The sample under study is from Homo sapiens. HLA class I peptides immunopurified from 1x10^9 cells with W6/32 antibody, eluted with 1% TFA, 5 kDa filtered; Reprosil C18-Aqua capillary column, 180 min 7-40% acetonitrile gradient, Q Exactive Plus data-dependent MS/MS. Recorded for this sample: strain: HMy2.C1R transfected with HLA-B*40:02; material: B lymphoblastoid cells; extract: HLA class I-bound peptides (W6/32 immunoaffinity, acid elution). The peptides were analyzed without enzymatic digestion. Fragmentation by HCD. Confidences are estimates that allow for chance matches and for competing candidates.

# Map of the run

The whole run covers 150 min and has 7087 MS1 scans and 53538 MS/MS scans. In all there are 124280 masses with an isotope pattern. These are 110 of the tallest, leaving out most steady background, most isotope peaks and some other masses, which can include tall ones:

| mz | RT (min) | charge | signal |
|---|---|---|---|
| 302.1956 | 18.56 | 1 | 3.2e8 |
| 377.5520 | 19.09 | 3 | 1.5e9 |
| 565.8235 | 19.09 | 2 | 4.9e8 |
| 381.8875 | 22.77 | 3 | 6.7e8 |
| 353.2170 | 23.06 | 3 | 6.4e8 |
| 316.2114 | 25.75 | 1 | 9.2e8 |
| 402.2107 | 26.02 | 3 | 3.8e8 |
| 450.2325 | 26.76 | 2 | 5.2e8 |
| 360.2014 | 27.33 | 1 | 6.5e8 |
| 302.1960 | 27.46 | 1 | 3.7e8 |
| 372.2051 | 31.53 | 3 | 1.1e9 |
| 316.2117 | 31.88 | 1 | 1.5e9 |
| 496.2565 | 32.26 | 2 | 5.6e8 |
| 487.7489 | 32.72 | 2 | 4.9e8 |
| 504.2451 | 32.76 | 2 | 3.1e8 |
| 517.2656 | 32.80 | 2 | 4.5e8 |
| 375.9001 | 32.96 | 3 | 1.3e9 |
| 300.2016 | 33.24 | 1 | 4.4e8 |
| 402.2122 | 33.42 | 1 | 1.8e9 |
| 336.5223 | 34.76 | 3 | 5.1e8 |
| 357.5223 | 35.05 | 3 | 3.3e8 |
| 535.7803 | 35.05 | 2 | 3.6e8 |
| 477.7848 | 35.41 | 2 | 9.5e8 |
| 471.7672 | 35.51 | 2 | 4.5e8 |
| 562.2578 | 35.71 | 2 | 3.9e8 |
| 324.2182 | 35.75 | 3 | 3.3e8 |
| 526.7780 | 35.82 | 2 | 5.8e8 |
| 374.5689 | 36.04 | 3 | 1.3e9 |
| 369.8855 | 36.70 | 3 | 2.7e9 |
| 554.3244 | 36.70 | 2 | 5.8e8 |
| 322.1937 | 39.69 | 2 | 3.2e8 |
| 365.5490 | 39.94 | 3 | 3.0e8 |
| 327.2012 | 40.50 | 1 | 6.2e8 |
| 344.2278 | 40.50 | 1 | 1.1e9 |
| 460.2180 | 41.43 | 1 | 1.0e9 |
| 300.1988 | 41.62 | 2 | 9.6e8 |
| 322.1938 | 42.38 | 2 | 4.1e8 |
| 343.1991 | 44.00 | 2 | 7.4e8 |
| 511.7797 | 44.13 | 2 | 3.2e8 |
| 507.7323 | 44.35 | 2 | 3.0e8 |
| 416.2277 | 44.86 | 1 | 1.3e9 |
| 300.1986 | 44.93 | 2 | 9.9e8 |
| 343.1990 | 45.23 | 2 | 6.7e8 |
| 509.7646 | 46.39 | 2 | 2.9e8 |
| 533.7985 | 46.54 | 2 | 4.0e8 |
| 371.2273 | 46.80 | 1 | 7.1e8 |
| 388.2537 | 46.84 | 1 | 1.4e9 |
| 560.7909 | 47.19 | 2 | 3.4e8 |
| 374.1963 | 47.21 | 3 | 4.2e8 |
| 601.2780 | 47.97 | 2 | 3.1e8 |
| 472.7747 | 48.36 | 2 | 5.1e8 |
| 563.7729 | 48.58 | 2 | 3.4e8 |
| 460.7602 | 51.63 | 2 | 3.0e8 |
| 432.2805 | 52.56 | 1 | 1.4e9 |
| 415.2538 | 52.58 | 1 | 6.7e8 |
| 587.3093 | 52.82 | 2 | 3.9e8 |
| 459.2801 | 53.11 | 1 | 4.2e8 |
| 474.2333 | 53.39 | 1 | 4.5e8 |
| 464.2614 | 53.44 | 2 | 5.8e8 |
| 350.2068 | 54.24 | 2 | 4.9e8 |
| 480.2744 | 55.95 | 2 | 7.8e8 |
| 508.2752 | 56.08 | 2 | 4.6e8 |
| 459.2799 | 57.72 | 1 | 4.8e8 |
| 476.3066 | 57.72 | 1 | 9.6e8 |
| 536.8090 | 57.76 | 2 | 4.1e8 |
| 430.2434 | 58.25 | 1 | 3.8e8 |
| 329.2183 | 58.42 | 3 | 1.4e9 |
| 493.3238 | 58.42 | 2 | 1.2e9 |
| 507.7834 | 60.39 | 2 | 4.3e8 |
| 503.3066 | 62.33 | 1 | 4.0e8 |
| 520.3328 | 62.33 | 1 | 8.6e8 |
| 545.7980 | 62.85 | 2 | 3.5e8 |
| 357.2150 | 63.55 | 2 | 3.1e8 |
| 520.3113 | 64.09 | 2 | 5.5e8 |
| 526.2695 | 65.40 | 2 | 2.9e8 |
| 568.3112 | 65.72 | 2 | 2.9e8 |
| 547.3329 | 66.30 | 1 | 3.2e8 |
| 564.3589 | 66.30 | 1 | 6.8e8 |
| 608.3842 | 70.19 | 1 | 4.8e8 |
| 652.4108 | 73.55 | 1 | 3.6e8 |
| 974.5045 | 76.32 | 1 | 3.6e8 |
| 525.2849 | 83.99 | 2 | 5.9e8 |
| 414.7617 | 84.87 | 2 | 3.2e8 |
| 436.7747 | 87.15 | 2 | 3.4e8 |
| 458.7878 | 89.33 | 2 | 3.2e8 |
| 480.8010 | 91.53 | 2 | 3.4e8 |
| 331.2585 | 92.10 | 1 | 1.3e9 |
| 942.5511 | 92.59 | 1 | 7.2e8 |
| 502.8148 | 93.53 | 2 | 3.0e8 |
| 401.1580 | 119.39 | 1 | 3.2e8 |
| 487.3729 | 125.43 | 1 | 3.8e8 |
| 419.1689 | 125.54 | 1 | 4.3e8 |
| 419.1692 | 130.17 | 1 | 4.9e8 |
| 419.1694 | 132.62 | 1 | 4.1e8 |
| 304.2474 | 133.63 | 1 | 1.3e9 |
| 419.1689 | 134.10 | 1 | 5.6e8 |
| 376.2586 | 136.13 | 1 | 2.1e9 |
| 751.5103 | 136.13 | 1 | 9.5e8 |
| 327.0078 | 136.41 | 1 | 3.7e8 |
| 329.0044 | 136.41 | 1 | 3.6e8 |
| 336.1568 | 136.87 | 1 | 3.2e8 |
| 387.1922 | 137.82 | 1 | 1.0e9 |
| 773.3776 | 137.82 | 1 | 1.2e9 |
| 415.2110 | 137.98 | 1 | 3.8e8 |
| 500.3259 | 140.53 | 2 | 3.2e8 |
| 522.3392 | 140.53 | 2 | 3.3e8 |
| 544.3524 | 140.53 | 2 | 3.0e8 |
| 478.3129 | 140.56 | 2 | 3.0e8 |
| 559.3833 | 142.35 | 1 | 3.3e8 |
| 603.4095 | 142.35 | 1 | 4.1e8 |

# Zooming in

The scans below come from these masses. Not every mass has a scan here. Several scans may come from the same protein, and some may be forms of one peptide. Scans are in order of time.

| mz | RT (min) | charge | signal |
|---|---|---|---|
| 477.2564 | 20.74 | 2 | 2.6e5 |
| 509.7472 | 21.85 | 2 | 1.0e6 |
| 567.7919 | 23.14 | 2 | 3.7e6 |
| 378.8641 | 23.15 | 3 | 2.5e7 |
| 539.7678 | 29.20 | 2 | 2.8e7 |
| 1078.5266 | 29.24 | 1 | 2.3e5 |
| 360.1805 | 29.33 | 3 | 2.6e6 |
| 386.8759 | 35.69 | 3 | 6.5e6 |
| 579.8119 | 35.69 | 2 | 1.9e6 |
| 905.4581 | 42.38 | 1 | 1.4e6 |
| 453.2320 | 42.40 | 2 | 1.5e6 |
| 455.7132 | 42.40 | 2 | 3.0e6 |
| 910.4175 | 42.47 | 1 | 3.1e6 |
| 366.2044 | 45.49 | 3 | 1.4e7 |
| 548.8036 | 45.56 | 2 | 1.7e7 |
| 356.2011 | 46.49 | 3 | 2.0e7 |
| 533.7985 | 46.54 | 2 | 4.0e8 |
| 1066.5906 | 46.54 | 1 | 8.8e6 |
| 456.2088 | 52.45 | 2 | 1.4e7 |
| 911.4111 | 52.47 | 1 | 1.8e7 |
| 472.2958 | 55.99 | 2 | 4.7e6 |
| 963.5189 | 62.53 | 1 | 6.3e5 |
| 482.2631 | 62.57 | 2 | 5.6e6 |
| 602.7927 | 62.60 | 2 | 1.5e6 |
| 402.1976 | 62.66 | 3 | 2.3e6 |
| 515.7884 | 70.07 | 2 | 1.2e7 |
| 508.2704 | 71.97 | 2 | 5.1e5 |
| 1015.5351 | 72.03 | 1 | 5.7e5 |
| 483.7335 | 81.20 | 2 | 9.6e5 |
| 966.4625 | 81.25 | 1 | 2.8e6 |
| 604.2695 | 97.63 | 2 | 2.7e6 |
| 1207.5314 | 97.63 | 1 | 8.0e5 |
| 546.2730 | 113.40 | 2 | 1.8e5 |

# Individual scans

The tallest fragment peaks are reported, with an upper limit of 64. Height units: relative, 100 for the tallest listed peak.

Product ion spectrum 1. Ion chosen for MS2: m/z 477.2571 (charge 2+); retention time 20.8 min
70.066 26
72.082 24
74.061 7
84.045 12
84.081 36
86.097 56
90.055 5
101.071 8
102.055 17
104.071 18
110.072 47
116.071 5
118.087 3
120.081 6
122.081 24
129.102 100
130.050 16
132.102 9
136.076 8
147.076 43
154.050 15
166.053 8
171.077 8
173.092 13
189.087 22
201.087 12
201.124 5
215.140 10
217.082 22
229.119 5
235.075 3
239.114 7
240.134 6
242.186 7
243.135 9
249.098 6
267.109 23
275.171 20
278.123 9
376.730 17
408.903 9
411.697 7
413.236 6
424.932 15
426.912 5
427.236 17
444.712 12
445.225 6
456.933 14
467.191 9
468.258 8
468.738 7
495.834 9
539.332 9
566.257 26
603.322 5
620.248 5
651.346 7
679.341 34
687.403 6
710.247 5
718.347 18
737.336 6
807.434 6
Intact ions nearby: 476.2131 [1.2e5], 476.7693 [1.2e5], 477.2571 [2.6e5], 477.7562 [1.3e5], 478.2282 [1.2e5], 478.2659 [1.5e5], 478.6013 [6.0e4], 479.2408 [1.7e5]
Peptide matches:
#1 HEAEVLKQ | 99%
Protein: Stathmin (STMN1, P16949)
Marked peaks:
72.08 V immonium
84.05 E-H2O immonium
84.08 K-NH3 immonium
86.10 L/I immonium
101.07 Q immonium
102.06 E immonium
110.07 H immonium
130.05 y1-NH3
147.08 y1
239.11 a2
249.10 b2-H2O
267.11 b2
275.17 y2
413.24 int. AEVL
467.19 b4
468.74 precursor-NH3++
566.26 b5
651.35 a6
679.34 b6
687.40 y6
807.43 b7

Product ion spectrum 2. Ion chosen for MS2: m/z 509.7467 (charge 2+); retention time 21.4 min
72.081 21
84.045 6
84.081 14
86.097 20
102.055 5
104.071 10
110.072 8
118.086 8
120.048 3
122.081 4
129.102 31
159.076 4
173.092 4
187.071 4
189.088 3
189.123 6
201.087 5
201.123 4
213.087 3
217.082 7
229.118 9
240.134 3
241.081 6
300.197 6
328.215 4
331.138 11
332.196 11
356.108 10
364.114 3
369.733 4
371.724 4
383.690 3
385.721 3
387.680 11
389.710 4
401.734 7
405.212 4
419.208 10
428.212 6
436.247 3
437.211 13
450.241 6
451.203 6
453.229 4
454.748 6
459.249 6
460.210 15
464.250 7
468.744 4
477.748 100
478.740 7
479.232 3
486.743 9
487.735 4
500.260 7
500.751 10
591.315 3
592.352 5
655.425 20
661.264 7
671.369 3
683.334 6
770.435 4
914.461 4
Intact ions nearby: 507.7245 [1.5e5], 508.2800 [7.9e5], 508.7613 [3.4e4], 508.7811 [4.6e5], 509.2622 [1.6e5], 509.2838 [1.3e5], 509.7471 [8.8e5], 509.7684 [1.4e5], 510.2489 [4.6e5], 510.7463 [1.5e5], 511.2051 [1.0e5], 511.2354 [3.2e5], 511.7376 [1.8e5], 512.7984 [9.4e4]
Peptide matches:
#1 [Gln->pyro-Glu]-QEDAKKM[Oxidation]AV | 99%
Protein: G/T mismatch-specific thymine DNA glycosylase (TDG, Q13569)
Marked peaks:
72.08 V immonium
84.05 a1
84.08 K-NH3 immonium
102.06 E immonium
118.09 y1
189.12 y2
213.09 a2
241.08 b2
300.20 y6-CH4SO++
332.20 y6++
356.11 b3
389.71 y7++
451.20 b8++
464.25 y4
477.75 precursor-CH4SO++
592.35 y5
683.33 b6

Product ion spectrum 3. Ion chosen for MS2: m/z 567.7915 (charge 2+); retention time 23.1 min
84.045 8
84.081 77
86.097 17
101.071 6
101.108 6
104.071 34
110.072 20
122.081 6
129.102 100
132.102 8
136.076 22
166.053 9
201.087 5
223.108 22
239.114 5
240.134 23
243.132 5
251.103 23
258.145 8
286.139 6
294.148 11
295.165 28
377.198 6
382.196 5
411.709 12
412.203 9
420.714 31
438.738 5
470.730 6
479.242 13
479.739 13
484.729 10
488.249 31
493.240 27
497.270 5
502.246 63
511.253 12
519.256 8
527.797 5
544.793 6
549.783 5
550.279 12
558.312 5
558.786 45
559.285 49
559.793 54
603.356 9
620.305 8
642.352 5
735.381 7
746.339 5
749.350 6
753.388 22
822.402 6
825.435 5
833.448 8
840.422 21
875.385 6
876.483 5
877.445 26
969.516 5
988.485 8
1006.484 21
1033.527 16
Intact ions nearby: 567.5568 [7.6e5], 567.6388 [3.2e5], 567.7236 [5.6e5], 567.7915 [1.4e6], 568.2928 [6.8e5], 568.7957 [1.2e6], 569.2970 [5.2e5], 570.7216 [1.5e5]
Peptide matches:
#1 KEKETHSYL | 99%
Protein: Ras association domain-containing protein 3 (RASSF3, Q86WH2)
Marked peaks:
84.05 E-H2O immonium
84.08 K-NH3 immonium
86.10 L/I immonium
101.11 a1
110.07 H immonium
132.10 y1
136.08 Y immonium
223.11 int. SY-CO
239.11 int. TH
240.13 b2-H2O
251.10 int. SY
258.15 b2
295.17 y2
377.20 b6++
382.20 y3
411.71 b7-H2O++
412.20 b7-NH3++
420.71 b7++
493.24 b8-H2O++
497.27 b4-H2O
502.25 b8++
519.26 y4
558.79 precursor-H2O++
559.29 precursor-NH3++
620.31 y5
735.38 b6-H2O
749.35 y6
753.39 b6
840.42 b7
877.45 y7
1006.48 y8

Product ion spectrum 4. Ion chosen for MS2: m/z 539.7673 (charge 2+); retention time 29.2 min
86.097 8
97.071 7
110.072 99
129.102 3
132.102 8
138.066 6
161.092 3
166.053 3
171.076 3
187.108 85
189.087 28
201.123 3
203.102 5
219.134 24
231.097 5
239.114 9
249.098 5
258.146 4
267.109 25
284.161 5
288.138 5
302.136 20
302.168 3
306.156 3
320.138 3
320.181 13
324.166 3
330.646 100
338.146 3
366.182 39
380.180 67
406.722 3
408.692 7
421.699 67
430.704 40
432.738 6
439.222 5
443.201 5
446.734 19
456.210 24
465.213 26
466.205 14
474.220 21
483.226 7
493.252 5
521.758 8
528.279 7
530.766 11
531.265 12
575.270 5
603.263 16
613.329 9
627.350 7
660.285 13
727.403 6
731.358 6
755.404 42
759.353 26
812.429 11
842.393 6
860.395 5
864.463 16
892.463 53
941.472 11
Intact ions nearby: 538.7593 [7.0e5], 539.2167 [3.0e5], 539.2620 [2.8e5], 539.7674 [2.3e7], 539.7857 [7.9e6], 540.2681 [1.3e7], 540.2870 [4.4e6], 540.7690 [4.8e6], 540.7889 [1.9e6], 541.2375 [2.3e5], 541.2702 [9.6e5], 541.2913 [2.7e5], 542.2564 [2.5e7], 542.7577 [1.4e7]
Peptide matches:
#1 HEAQHGVTSL | 99%
Protein: POZ-, AT hook-, and zinc finger-containing protein 1 (PATZ1, Q9HBE1)
Marked peaks:
86.10 L/I immonium
110.07 H immonium
132.10 y1
161.09 int. TS-CO
171.08 int. TS-H2O
189.09 int. TS
201.12 y2-H2O
219.13 y2
239.11 a2
249.10 b2-H2O
258.15 int. GVT
267.11 b2
302.14 b5++
302.17 y3-H2O
320.14 b3-H2O
320.18 y3
330.65 b6++
338.15 b3
380.18 b7++
421.70 b8-H2O++
430.70 b8++
465.21 b9-H2O++
466.21 b4
474.22 b9++
530.77 precursor-H2O++
531.27 precursor-H2O++ isotope
575.27 a5
603.26 b5
613.33 y6
660.29 b6
731.36 a7
759.35 b7
812.43 y8
842.39 b8-H2O
860.40 b8
941.47 y9

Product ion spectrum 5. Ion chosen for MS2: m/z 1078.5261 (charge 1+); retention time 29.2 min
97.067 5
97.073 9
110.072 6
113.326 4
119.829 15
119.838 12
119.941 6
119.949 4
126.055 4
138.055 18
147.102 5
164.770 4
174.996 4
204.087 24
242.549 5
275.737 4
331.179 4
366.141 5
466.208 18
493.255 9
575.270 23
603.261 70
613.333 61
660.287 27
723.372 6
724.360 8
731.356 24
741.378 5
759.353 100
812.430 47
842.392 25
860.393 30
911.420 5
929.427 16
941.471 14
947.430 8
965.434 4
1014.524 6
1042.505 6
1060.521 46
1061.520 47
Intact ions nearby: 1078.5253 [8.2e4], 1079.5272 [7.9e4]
Same neutral mass as scan 4, in a different charge state and at about the same time. The peaks in common include that scan's b4, b5, b6, b7, b8, y6, y8 and y9.
Peptide matches:
#1 HEAQHGVTSL | 99%
Protein: POZ-, AT hook-, and zinc finger-containing protein 1 (PATZ1, Q9HBE1)
Marked peaks:
110.07 H immonium
466.21 b4
575.27 a5
603.26 b5
613.33 y6
660.29 b6
723.37 y7-H2O
724.36 y7-NH3
731.36 a7
741.38 y7
759.35 b7
812.43 y8
842.39 b8-H2O
860.39 b8
929.43 b9-H2O
941.47 y9
947.43 b9
1060.52 precursor-H2O
1061.52 precursor-NH3

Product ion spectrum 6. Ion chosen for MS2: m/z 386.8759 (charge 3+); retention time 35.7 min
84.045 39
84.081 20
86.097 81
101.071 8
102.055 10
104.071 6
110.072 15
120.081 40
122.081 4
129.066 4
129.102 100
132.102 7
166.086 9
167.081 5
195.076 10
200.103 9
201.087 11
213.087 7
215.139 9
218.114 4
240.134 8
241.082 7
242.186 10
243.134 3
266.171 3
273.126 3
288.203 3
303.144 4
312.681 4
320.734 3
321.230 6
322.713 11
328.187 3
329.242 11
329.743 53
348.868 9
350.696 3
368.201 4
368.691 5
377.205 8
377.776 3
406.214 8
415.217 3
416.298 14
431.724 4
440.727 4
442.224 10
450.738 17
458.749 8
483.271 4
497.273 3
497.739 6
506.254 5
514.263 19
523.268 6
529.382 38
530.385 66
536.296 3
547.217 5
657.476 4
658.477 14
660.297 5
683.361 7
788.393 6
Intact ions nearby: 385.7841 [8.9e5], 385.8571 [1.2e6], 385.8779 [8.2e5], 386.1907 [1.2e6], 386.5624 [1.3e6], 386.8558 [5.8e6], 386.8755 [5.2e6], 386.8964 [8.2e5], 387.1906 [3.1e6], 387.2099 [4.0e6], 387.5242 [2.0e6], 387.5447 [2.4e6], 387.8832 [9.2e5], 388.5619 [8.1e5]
Peptide matches:
#1 LEKKIDEHF | 99%
Protein: Probable E3 ubiquitin-protein ligase HERC3 (HERC3, Q15034)
Marked peaks:
84.05 E-H2O immonium
84.08 K-NH3 immonium
86.10 L/I immonium
102.06 E immonium
110.07 H immonium
120.08 F immonium
166.09 y1
215.14 a2
243.13 b2
303.14 y2
458.75 y7++
497.27 b8++
514.26 y8-H2O++
523.27 y8++
547.22 y4
660.30 y5
788.39 y6

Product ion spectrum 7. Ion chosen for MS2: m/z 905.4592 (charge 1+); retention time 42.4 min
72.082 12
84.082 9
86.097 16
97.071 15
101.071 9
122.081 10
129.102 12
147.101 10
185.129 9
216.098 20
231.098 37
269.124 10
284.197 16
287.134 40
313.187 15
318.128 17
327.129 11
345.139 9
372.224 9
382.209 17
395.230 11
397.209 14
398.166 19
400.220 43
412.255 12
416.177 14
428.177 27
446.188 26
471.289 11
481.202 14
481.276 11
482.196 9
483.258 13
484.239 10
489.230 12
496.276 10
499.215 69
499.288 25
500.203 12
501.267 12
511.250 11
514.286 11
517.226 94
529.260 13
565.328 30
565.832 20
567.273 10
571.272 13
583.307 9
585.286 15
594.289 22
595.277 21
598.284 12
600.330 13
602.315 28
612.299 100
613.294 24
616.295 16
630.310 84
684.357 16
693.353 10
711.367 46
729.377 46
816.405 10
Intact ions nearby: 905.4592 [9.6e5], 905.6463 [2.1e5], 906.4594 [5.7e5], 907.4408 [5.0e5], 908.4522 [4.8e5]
Peptide matches:
#1 TESQALVSA | 99%
Protein: Kinetochore-associated protein NSL1 homolog (NSL1, Q96IY1)
Marked peaks:
72.08 V immonium
86.10 L/I immonium
101.07 Q immonium
185.13 int. AL
216.10 int. SQ
231.10 b2
269.12 int. SQA-H2O
284.20 int. ALV
287.13 int. SQA
313.19 int. QAL
318.13 b3
327.13 int. ESQ-H2O
345.14 int. ESQ
400.22 int. SQAL
412.26 int. QALV
416.18 int. ESQA
428.18 b4-H2O
446.19 b4
489.23 a5
499.22 b5-H2O
500.20 b5-NH3
517.23 b5
602.32 a6
612.30 b6-H2O
630.31 b6
711.37 b7-H2O
729.38 b7
816.41 b8

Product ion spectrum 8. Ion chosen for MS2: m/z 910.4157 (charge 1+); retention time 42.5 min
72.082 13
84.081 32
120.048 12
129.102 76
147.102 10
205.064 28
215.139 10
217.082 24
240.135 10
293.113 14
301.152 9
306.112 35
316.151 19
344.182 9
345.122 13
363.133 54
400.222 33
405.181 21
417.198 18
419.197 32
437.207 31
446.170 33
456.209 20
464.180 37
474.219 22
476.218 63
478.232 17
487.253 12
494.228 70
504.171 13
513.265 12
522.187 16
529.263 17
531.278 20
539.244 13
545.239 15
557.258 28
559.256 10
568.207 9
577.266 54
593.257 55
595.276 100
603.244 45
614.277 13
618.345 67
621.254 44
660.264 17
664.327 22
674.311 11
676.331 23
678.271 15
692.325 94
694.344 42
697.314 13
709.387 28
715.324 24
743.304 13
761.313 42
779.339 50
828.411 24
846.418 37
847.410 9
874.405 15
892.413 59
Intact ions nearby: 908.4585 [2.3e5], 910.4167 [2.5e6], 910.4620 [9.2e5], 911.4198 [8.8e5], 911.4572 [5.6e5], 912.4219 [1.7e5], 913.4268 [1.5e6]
Peptide matches:
#1 SEVTGM[Oxidation]GTL | 99%
Protein: Poly(rC)-binding protein 3 (PCBP3, P57721)
Marked peaks:
72.08 V immonium
205.06 int. GM[Oxidation]
215.14 y2-H2O
217.08 b2
306.11 int. TGM[Oxidation]
316.15 b3
363.13 int. TGM[Oxidation]G
405.18 int. VTGM[Oxidation]
417.20 b4
419.20 y4-H2O
437.21 y4
456.21 b5-H2O
474.22 b5
476.22 y5-H2O
494.23 y5
531.28 y6-CH4SO
557.26 b6-CH4SO
577.27 y6-H2O
593.26 a6
595.28 y6
603.24 b6-H2O
614.28 b7-CH4SO
621.25 b6
660.26 b7-H2O
676.33 y7-H2O
678.27 b7
694.34 y7
715.32 b8-CH4SO
761.31 b8-H2O
846.42 precursor-CH4SO
892.41 precursor-H2O

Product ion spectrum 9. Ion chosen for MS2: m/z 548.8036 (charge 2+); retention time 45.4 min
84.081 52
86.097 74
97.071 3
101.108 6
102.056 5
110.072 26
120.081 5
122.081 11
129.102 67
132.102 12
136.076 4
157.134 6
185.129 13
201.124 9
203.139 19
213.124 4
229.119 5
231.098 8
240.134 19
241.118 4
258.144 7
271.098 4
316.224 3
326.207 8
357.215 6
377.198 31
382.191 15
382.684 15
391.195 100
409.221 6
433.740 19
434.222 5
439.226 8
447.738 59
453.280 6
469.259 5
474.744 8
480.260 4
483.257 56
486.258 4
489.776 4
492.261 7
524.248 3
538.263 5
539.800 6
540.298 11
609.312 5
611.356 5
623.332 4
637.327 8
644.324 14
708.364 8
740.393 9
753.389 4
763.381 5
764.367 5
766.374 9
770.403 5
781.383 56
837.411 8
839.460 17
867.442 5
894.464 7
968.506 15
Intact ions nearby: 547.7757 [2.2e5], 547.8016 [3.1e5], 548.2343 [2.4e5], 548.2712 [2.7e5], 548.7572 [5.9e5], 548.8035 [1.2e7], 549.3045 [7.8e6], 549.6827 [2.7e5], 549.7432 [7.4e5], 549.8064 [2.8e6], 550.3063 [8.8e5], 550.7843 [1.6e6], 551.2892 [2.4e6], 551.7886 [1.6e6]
Peptide matches:
#1 KEVEASHLAL | 99%
Protein: TNF receptor-associated factor 1 (TRAF1, Q13077)
Marked peaks:
84.08 K-NH3 immonium
86.10 L/I immonium
101.11 a1
102.06 E immonium
110.07 H immonium
132.10 y1
185.13 y2-H2O
201.12 int. EV-CO
203.14 y2
229.12 int. EV
240.13 b2-H2O
241.12 b2-NH3
258.14 b2
316.22 y3
357.22 b3
382.19 b7-H2O++
382.68 b7-NH3++
391.20 b7++
409.22 int. ASHL
439.23 b8-NH3++
447.74 b8++
453.28 y4
474.74 b9-NH3++
483.26 b9++
486.26 b4
539.80 precursor-H2O++
611.36 y6
644.32 b6
740.39 y7
753.39 a7
763.38 b7-H2O
781.38 b7
839.46 y8
894.46 b8
968.51 y9

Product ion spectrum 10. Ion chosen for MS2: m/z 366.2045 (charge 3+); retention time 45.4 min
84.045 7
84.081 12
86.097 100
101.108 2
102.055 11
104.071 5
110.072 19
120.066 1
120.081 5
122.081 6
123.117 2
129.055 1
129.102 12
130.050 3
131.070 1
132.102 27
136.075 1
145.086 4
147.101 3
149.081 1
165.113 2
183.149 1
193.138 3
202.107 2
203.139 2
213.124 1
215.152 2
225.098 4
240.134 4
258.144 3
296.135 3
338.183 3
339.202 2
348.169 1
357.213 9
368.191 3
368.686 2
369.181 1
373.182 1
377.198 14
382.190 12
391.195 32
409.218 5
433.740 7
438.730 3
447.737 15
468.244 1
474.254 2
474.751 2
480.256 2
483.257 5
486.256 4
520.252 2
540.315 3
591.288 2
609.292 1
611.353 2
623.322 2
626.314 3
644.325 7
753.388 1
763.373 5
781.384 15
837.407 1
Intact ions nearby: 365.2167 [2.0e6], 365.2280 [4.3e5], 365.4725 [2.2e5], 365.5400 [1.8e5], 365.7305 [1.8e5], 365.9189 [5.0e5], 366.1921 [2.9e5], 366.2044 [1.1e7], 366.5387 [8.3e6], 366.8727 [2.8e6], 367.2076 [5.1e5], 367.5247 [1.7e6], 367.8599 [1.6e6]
The same neutral mass as scan 9, at another charge and at about the same time. Shared peaks include scan 9's b6, b7, b7++, b8++, b9++, y1, y2 and y6.
Peptide matches:
#1 KEVEASHLAL | 99%
Protein: TNF receptor-associated factor 1 (TRAF1, Q13077)
Marked peaks:
84.05 E-H2O immonium
84.08 K-NH3 immonium
86.10 L/I immonium
101.11 a1
102.06 E immonium
110.07 H immonium
132.10 y1
203.14 y2
225.10 int. SH
240.13 b2-H2O
258.14 b2
296.14 int. ASH
338.18 int. SHL
339.20 b3-H2O
357.21 b3
382.19 b7-H2O++
391.20 b7++
409.22 int. ASHL
438.73 b8-H2O++
447.74 b8++
468.24 b4-H2O
474.25 b9-H2O++
474.75 b9-H2O++ isotope
483.26 b9++
486.26 b4
540.32 y5
611.35 y6
626.31 b6-H2O
644.33 b6
753.39 a7
763.37 b7-H2O
781.38 b7

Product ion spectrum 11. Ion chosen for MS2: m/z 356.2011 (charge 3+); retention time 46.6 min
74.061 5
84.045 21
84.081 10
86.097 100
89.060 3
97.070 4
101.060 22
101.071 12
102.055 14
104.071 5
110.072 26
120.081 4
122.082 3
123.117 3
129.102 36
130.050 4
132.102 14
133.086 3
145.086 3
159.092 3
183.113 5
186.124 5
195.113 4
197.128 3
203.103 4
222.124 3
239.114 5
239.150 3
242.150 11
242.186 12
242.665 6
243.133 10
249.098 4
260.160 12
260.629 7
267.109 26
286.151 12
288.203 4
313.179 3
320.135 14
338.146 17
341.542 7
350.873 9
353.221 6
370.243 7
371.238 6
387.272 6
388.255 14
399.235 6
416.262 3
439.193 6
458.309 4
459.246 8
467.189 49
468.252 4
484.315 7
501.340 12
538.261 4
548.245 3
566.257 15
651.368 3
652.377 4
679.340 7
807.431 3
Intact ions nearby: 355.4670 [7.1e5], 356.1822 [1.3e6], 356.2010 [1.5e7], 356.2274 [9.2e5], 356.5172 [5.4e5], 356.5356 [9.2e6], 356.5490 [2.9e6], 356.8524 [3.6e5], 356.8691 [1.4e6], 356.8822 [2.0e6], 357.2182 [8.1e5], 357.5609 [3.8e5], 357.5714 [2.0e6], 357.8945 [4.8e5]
Relative to scan 1, this peptide measures about 113.08 Da heavier. The peaks in common include that scan's b2, b4, b5, b6 and b7. Moved by the same mass: scan 1's y1 to 260.16 (y2 here), y2 to 388.26 (y3 here).
Peptide matches:
#1 HEAEVLKQL | 99%
Protein: Stathmin (STMN1, P16949)
Marked peaks:
84.05 E-H2O immonium
84.08 K-NH3 immonium
86.10 L/I immonium
101.07 Q immonium
102.06 E immonium
110.07 H immonium
132.10 y1
239.11 a2
242.15 y2-H2O
242.19 int. LK
243.13 y2-NH3
249.10 b2-H2O
260.16 y2
267.11 b2
320.14 b3-H2O
338.15 b3
370.24 y3-H2O
388.26 y3
439.19 a4
459.25 b8-H2O++
467.19 b4
468.25 b8++
484.32 y4-NH3
501.34 y4
538.26 a5
548.25 b5-H2O
566.26 b5
679.34 b6
807.43 b7

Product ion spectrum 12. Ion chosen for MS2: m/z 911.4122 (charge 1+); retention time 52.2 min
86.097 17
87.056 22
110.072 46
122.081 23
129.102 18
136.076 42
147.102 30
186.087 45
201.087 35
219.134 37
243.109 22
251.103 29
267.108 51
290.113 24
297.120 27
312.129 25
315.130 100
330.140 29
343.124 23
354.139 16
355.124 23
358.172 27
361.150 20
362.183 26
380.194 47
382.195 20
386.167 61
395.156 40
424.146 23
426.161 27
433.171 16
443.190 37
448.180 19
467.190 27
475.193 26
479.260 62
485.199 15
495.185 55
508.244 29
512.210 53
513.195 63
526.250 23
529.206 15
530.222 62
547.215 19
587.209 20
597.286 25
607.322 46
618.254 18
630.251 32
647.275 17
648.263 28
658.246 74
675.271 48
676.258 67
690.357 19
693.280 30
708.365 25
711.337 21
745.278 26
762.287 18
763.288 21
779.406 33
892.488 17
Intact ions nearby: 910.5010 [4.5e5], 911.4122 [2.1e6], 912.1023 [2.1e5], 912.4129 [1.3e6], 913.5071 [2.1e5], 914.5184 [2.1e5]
Peptide matches:
#1 AENAGSYSL | 99%
Protein: G/T mismatch-specific thymine DNA glycosylase (TDG, Q13569)
Marked peaks:
86.10 L/I immonium
87.06 N immonium
136.08 Y immonium
201.09 b2
219.13 y2
243.11 int. NAG
315.13 b3
330.14 int. NAGS
358.17 a4
382.20 y3
386.17 b4
395.16 int. GSYS
426.16 b5-NH3
443.19 b5
508.24 y5-H2O
512.21 b6-H2O
513.20 b6-NH3
526.25 y5
530.22 b6
597.29 y6
675.27 b7-H2O
676.26 b7-NH3
693.28 b7
711.34 y7
763.29 b8-NH3

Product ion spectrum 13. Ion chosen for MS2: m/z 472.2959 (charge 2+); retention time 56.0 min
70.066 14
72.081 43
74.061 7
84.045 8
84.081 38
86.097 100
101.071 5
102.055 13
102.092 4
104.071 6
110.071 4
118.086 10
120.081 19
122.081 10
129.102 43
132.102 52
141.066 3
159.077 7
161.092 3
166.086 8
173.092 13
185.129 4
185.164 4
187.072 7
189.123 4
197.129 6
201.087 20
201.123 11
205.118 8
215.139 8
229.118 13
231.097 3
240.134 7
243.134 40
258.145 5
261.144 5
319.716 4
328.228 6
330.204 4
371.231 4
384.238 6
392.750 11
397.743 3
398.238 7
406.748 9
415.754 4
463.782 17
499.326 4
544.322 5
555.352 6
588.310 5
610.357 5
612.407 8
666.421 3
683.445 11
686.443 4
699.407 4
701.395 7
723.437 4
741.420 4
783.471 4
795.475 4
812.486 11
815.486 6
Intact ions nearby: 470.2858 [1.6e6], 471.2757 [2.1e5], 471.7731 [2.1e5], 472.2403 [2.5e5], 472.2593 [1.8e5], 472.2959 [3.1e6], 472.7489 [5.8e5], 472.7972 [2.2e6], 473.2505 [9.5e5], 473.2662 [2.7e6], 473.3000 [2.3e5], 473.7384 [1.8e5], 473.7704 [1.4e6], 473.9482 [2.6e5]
Peptide matches:
#1 KEKLLAEL | 95%
#2 KEKLLAEI | 5%
I/L variants: identical fragment masses.
Protein: TNF receptor-associated factor 1 (TRAF1, Q13077) (or a close relative)
Marked peaks, assuming the first:
84.05 E-H2O immonium
84.08 K-NH3 immonium
86.10 L/I immonium
102.06 E immonium
132.10 y1
173.09 int. AE-CO
185.13 int. LA
201.09 int. AE
240.13 b2-H2O
243.13 y2-H2O
258.15 b2
261.14 y2
371.23 int. EKL
397.74 b7-H2O++
398.24 b7-NH3++
406.75 b7++
463.78 precursor-NH3++
499.33 b4
612.41 b5
666.42 b6-NH3
683.45 b6
686.44 y6
812.49 b7
815.49 y7

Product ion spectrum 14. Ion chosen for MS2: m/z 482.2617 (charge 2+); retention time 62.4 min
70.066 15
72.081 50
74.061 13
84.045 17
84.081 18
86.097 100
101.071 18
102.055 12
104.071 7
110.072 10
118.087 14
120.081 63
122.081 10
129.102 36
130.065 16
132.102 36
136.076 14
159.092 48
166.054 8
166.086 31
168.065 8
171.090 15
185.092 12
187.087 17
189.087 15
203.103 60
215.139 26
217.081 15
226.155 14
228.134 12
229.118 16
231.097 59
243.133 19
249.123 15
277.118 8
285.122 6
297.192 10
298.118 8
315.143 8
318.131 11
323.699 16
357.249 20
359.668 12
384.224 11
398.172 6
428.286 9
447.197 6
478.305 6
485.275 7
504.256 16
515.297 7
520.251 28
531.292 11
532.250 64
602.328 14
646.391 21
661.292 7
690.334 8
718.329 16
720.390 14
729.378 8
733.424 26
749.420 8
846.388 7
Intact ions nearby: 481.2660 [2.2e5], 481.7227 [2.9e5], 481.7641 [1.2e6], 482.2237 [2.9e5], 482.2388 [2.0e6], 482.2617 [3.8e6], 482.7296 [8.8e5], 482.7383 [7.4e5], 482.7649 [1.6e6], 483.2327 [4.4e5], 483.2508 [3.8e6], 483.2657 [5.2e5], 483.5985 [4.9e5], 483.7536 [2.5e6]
Peptide matches:
#1 TESPAKFAL | 98%
Protein: Ras association domain-containing protein 3 (RASSF3, Q86WH2)
Marked peaks:
70.07 P immonium
74.06 a1
84.05 E-H2O immonium
84.08 K-NH3 immonium
86.10 L/I immonium
102.06 E immonium
120.08 F immonium
132.10 y1
203.10 a2
231.10 b2
297.19 int. PAK
318.13 b3
323.70 y6++
384.22 int. SPAK
478.31 y4
515.30 int. PAKFA
646.39 y6
733.42 y7

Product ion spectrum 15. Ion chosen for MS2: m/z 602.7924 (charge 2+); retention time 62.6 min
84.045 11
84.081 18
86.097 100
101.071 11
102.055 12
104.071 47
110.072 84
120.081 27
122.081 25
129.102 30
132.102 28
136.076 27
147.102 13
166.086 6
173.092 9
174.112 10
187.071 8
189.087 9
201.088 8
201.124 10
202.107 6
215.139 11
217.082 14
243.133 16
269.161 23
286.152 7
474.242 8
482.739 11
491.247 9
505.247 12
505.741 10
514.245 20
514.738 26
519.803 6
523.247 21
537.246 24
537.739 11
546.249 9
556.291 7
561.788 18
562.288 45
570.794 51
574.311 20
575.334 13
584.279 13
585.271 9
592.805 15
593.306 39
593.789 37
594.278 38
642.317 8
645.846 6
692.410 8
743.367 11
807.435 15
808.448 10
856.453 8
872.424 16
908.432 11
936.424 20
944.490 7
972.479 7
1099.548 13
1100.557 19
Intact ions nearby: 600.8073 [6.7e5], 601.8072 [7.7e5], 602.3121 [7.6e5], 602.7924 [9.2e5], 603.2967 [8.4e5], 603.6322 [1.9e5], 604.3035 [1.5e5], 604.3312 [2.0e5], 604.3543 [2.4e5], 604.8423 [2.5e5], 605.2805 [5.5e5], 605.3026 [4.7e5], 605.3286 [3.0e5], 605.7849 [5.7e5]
Peptide matches:
#1 QEIRDM[Oxidation]FHL | 95%
Protein: Uridine-cytidine kinase 1 (UCK1, Q9HA47)
Marked peaks:
84.05 E-H2O immonium
86.10 L/I immonium
101.07 a1
102.06 E immonium
110.07 H immonium
120.08 F immonium
132.10 y1
269.16 y2
474.24 y7++
537.25 b8++
570.79 precursor-CH4SO++
593.79 precursor-H2O++
594.28 precursor-NH3++
642.32 b5
872.42 b7-CH4SO
908.43 a7
936.42 b7

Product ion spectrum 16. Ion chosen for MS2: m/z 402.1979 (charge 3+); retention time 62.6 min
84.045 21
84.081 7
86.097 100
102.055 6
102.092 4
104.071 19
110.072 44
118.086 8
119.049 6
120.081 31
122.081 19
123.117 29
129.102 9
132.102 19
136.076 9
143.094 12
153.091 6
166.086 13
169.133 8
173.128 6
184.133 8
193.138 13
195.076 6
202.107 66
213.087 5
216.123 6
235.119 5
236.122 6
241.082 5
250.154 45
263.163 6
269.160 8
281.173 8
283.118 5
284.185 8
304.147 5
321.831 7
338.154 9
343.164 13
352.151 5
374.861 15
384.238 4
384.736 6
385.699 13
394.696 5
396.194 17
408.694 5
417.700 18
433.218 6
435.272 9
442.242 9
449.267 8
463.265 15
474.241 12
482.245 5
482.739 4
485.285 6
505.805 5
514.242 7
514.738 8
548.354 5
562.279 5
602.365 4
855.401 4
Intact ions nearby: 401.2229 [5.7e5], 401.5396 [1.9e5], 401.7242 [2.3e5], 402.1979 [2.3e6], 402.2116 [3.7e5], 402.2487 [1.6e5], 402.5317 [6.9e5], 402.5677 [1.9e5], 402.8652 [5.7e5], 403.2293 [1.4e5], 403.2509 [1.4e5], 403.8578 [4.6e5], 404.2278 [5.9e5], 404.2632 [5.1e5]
The same neutral mass as scan 15, at another charge and at about the same time. The peaks in common include scan 15's y1, y2 and y7++.
Peptide matches:
#1 QEIRDM[Oxidation]FHL | 98%
Protein: Uridine-cytidine kinase 1 (UCK1, Q9HA47)
Marked peaks:
84.05 E-H2O immonium
86.10 L/I immonium
102.06 E immonium
110.07 H immonium
120.08 F immonium
132.10 y1
241.08 b2-NH3
269.16 y2
385.70 y6-CH4SO++
396.19 precursor-H2O+++
408.69 y6-H2O++
417.70 y6++
442.24 y7-CH4SO++
474.24 y7++

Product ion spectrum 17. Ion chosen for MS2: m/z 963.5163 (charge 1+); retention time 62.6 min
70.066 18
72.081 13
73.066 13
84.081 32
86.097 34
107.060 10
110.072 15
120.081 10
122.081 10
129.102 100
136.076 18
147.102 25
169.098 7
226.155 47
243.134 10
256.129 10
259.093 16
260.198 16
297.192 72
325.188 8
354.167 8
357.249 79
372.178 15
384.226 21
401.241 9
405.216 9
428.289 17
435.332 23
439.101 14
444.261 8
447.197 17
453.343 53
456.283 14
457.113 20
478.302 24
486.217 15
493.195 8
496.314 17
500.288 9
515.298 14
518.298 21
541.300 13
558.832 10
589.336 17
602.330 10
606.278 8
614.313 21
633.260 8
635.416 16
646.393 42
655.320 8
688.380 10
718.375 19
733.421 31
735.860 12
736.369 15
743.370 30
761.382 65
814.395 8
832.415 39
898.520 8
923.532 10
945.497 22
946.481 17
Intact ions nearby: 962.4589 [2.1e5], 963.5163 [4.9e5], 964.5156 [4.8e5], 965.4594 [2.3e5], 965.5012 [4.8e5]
The same neutral mass as scan 14, in a different charge state and at about the same time. Shared peaks include scan 14's y4, y6 and y7.
Peptide matches:
#1 TESPAKFAL | 99%
Protein: Ras association domain-containing protein 3 (RASSF3, Q86WH2)
Marked peaks:
70.07 P immonium
84.08 K-NH3 immonium
86.10 L/I immonium
120.08 F immonium
256.13 int. SPA
297.19 int. PAK
384.23 int. SPAK
444.26 int. PAKF
478.30 y4
486.22 b5
515.30 int. PAKFA
614.31 b6
646.39 y6
733.42 y7
743.37 b7-H2O
761.38 b7
832.42 b8
945.50 precursor-H2O
946.48 precursor-NH3
Probably co-isolated: EEIYAPKL [z=1] - b2 259.09, y2 260.20, y3 357.25, b3 372.18, y4 428.29, b5 606.28

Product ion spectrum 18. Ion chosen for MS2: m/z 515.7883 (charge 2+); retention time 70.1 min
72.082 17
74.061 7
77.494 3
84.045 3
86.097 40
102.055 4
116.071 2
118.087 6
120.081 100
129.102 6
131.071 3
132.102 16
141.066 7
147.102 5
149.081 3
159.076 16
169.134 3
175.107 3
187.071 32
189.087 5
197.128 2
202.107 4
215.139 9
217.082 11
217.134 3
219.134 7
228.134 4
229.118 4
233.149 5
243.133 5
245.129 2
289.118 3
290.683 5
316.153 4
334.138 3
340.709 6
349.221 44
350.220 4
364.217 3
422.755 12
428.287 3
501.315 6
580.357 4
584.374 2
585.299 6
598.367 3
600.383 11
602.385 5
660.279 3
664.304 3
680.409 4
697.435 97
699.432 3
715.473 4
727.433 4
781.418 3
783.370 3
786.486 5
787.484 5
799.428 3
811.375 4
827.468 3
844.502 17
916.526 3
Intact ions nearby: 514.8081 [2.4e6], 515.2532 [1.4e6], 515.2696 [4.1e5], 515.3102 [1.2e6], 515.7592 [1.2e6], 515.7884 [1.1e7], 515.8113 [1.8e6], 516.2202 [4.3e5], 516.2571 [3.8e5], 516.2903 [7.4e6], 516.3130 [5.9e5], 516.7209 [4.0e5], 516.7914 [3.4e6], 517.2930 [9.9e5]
Peptide matches:
#1 GEFPVRVQV | 99%
Protein: YEATS domain-containing protein 2 (YEATS2, Q9ULM3)
Marked peaks:
72.08 V immonium
84.05 E-H2O immonium
102.06 E immonium
118.09 y1
120.08 F immonium
159.08 a2
169.13 int. PV-CO
187.07 b2
197.13 int. PV
217.13 int. FP-CO
228.13 y2-H2O
229.12 y2-NH3
245.13 int. FP
334.14 b3
340.71 y6-NH3++
349.22 y6++
422.76 y7++
501.32 y4
580.36 int. PVRVQ
600.38 y5
680.41 y6-NH3
697.44 y6
844.50 y7
Probably co-isolated: SEVIGKITAL [z=2] - y1 132.10, b2 217.08, b3 316.15, y6 602.39, y7 715.47, b7 727.43

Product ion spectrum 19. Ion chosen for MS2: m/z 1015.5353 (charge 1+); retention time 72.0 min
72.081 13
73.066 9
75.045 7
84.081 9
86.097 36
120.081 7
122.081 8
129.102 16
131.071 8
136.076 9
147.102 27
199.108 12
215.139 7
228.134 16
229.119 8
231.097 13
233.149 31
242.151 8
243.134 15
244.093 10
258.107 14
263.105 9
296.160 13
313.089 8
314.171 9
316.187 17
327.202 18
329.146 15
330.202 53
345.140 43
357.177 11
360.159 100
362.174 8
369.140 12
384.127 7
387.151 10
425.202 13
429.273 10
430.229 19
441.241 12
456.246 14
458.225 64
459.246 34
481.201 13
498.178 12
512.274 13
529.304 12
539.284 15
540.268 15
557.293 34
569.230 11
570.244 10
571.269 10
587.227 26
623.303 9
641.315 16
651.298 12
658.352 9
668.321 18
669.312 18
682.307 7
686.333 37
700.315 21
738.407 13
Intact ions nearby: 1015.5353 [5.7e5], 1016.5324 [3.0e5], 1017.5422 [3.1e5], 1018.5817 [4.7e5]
Peptide matches:
#1 TENLVEPTL | 99%
Protein: Bridge-like lipid transfer protein family member 2 (BLTP2, Q14667)
Marked peaks:
72.08 V immonium
86.10 L/I immonium
215.14 y2-H2O
231.10 b2
233.15 y2
327.20 int. NLV
330.20 y3
345.14 b3
357.18 int. ENL
430.23 a4
456.25 int. ENLV
458.23 b4
459.25 y4
539.28 b5-H2O
540.27 b5-NH3
557.29 b5
668.32 b6-H2O
669.31 b6-NH3
686.33 b6

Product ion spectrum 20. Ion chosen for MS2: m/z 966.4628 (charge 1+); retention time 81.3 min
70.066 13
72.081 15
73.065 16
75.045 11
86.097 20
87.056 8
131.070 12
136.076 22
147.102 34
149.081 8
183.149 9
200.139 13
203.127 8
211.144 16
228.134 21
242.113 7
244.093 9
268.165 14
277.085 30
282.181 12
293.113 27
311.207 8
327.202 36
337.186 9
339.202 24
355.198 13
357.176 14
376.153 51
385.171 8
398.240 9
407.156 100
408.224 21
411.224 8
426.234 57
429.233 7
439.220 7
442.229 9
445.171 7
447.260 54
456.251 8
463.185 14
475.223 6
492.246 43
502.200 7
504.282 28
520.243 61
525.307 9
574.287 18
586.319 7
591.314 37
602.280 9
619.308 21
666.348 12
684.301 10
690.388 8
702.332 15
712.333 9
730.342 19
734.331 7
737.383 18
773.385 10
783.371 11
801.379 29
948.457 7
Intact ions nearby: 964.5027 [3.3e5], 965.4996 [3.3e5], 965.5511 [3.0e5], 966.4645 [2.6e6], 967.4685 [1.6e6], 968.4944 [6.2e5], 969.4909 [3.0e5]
Peptide matches:
#1 M[Oxidation]EVSGPLAF | 99%
Protein: G-protein coupled receptor 15 (GPR15, P49685)
Marked peaks:
70.07 P immonium
72.08 V immonium
86.10 L/I immonium
242.11 int. SGP
268.17 int. GPL
277.09 b2
282.18 int. PLA
339.20 int. GPLA
355.20 int. SGPL
376.15 b3
445.17 b4-H2O
447.26 y4
463.19 b4
502.20 b5-H2O
504.28 y5
591.31 y6
666.35 b7-CH4SO
690.39 y7
712.33 b7-H2O
730.34 b7
737.38 b8-CH4SO
773.39 a8
783.37 b8-H2O
801.38 b8
948.46 precursor-H2O

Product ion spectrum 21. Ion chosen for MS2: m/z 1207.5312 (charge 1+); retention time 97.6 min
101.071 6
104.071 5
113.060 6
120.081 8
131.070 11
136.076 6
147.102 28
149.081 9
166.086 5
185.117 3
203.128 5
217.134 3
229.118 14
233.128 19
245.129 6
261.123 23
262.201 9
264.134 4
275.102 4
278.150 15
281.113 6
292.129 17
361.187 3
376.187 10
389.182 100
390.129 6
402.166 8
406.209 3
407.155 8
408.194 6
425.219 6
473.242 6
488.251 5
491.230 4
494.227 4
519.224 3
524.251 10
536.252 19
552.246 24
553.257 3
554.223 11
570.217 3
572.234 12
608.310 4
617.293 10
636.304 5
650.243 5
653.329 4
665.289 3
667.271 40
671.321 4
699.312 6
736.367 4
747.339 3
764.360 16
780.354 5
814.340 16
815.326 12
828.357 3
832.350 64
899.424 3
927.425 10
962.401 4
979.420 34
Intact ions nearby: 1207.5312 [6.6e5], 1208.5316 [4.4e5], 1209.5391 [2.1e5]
Peptide matches:
#1 VEFPYQYDF | 99%
Protein: Bridge-like lipid transfer protein family member 2 (BLTP2, Q14667)
Marked peaks:
101.07 Q immonium
120.08 F immonium
136.08 Y immonium
166.09 y1
229.12 b2
281.11 y2
376.19 b3
389.18 int. PYQ
407.16 int. QYD
408.19 int. FPY
473.24 b4
536.25 int. FPYQ
552.25 int. PYQY
554.22 y4-H2O
570.22 int. YQYD
572.23 y4
608.31 a5
636.30 b5
667.27 int. PYQYD
736.37 a6
747.34 b6-NH3
764.36 b6
814.34 y6-H2O
815.33 y6-NH3
832.35 y6
899.42 a7
927.43 b7
962.40 y7-NH3
979.42 y7

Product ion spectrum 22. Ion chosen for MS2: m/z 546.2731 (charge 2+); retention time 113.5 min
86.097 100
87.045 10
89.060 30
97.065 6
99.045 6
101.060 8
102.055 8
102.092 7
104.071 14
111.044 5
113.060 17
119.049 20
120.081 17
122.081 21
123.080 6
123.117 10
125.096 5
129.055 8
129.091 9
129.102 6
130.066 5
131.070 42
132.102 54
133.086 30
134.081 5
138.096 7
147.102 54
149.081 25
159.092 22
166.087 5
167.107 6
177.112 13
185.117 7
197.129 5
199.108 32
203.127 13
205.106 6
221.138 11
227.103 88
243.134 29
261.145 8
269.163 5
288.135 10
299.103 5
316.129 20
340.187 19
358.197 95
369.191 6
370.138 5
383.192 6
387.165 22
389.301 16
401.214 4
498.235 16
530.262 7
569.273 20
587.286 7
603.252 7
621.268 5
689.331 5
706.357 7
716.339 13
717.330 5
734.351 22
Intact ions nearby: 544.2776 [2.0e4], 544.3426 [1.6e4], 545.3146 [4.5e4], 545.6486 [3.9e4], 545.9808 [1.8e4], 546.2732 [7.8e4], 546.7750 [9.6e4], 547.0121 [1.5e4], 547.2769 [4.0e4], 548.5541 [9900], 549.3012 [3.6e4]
Peptide matches:
#1 WEAFSLPEL | 99%
Protein: Ras association domain-containing protein 3 (RASSF3, Q86WH2)
Marked peaks:
86.10 L/I immonium
102.06 E immonium
120.08 F immonium
132.10 y1
159.09 W immonium
243.13 y2-H2O
261.15 y2
288.14 a2
316.13 b2
340.19 y3-H2O
358.20 y3
387.17 b3
603.25 b5-H2O
621.27 b5
706.36 a6
716.34 b6-H2O
734.35 b6

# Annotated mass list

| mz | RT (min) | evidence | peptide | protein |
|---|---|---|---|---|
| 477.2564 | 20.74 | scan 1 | HEAEVLKQ | STMN1 |
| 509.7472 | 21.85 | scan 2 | [Gln->pyro-Glu]-QEDAKKM[Oxidation]AV | TDG |
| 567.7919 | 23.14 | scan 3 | KEKETHSYL | RASSF3 |
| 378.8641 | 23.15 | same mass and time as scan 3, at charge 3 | KEKETHSYL | RASSF3 |
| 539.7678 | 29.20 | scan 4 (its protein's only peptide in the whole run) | HEAQHGVTSL | PATZ1 (rests on one peptide) |
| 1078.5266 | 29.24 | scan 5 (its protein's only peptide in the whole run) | HEAQHGVTSL | PATZ1 (rests on one peptide) |
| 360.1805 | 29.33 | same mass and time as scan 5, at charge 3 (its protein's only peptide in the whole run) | HEAQHGVTSL | PATZ1 (rests on one peptide) |
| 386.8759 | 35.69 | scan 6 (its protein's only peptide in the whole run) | LEKKIDEHF | HERC3 (rests on one peptide) |
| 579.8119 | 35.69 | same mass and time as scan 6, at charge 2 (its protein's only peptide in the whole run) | LEKKIDEHF | HERC3 (rests on one peptide) |
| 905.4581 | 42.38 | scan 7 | TESQALVSA | NSL1 |
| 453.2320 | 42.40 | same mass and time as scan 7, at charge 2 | TESQALVSA | NSL1 |
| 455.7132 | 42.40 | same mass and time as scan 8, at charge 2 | SEVTGM[Oxidation]GTL | PCBP3 |
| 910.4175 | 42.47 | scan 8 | SEVTGM[Oxidation]GTL | PCBP3 |
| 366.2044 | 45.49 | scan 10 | KEVEASHLAL | TRAF1 |
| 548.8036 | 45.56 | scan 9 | KEVEASHLAL | TRAF1 |
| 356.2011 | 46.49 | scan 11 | HEAEVLKQL | STMN1 |
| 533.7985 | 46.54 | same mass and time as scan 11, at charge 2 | HEAEVLKQL | STMN1 |
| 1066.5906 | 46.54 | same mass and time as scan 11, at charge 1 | HEAEVLKQL | STMN1 |
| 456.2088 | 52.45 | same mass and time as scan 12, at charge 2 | AENAGSYSL | TDG |
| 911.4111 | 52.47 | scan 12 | AENAGSYSL | TDG |
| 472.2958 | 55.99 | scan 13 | KEKLLAEL | TRAF1 (or a close relative) |
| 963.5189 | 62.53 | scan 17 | TESPAKFAL | RASSF3 |
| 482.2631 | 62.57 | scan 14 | TESPAKFAL | RASSF3 |
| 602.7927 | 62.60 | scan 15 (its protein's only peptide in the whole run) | QEIRDM[Oxidation]FHL | UCK1 (rests on one peptide) |
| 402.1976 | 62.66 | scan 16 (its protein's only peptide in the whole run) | QEIRDM[Oxidation]FHL | UCK1 (rests on one peptide) |
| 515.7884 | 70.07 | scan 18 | GEFPVRVQV | YEATS2 |
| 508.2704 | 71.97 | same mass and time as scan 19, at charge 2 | TENLVEPTL | BLTP2 |
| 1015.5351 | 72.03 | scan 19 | TENLVEPTL | BLTP2 |
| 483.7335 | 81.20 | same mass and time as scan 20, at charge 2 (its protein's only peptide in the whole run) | M[Oxidation]EVSGPLAF | GPR15 (rests on one peptide) |
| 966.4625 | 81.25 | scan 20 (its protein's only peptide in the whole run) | M[Oxidation]EVSGPLAF | GPR15 (rests on one peptide) |
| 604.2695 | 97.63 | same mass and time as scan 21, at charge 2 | VEFPYQYDF | BLTP2 |
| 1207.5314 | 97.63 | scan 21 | VEFPYQYDF | BLTP2 |
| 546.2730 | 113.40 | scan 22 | WEAFSLPEL | RASSF3 |

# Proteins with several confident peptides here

- Scans 1 and 11: 2 peptides of Stathmin (STMN1, P16949). These scans cover residues 64-72 of its 149 residues.
- Scans 2 and 12: 2 peptides of G/T mismatch-specific thymine DNA glycosylase (TDG, Q13569). These scans cover residues 3-11 and 321-329 of its 410 residues.
- Scans 3, 14, 17 and 22: 3 peptides of Ras association domain-containing protein 3 (RASSF3, Q86WH2). These scans cover residues 41-49, 135-143 and 190-198 of its 238 residues.
- Scans 9, 10 and 13: 2 peptides of TNF receptor-associated factor 1 (TRAF1, Q13077). These scans cover residues 183-190 and 206-215 of its 416 residues. 1 of the peptides could also come from a close relative.
- Scans 19 and 21: 2 peptides of Bridge-like lipid transfer protein family member 2 (BLTP2, Q14667). These scans cover residues 258-266 and 826-834 of its 2235 residues.